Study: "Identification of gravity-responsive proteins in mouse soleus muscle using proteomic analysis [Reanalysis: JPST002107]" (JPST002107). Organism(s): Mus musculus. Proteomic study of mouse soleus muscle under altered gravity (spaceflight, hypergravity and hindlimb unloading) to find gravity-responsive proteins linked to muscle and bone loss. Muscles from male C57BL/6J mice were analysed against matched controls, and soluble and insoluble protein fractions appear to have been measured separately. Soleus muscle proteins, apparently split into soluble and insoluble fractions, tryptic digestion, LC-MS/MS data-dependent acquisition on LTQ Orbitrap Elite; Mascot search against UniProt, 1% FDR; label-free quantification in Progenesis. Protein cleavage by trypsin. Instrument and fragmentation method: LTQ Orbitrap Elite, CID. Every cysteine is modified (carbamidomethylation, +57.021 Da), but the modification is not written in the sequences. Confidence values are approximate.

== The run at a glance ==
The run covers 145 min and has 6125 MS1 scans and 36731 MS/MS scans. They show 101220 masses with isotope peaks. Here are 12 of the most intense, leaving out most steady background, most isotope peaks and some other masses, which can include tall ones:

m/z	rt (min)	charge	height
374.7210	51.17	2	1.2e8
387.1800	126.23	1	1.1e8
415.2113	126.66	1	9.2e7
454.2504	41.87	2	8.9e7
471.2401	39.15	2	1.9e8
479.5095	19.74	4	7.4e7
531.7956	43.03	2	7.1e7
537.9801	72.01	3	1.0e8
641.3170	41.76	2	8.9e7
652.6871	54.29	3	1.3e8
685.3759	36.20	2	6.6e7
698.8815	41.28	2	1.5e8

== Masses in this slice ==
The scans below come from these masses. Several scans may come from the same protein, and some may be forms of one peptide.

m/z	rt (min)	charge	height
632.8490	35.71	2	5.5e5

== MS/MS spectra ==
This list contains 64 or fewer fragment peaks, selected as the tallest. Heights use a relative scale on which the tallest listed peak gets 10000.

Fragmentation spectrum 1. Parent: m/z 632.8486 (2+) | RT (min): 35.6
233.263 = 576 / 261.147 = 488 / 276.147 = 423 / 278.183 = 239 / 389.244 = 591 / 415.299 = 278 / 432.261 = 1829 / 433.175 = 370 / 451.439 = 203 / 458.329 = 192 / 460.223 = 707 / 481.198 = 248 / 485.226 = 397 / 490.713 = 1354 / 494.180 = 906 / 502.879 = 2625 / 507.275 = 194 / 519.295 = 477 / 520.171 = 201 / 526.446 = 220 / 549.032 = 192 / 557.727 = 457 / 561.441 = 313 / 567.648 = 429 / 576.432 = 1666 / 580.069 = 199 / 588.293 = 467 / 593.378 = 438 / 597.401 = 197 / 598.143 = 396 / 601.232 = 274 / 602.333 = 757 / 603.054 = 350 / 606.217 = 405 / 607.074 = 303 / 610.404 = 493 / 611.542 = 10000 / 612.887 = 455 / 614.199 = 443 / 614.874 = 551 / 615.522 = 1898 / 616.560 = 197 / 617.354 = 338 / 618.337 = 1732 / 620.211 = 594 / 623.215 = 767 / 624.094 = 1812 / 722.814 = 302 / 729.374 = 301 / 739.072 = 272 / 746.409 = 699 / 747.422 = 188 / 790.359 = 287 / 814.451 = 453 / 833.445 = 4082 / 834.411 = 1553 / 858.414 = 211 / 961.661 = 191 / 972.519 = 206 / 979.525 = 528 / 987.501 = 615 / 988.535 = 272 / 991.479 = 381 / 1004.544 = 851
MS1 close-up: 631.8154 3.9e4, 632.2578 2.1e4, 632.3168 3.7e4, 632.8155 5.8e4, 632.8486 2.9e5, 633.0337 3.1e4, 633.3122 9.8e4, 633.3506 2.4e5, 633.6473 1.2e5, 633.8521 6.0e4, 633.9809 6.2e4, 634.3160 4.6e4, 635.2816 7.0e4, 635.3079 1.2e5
Peak identities: 389.244 is y3, 618.337 is y6, 746.409 is y7, 833.445 is y8, 1004.544 is y9, 432.261 is b3, 519.295 is b4, 729.374 is y7-NH3, 987.501 is y9-NH3, 972.519 is b9-NH3, 747.422 is y7 isotope
Interpretation: IFK[Carbamyl]SQGTALEK
Reliability: fairly high, 90%
From: Malate dehydrogenase, cytoplasmic (Mdh1, P14152)

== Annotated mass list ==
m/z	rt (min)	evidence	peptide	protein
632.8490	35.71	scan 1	IFK[Carbamyl]SQGTALEK	Mdh1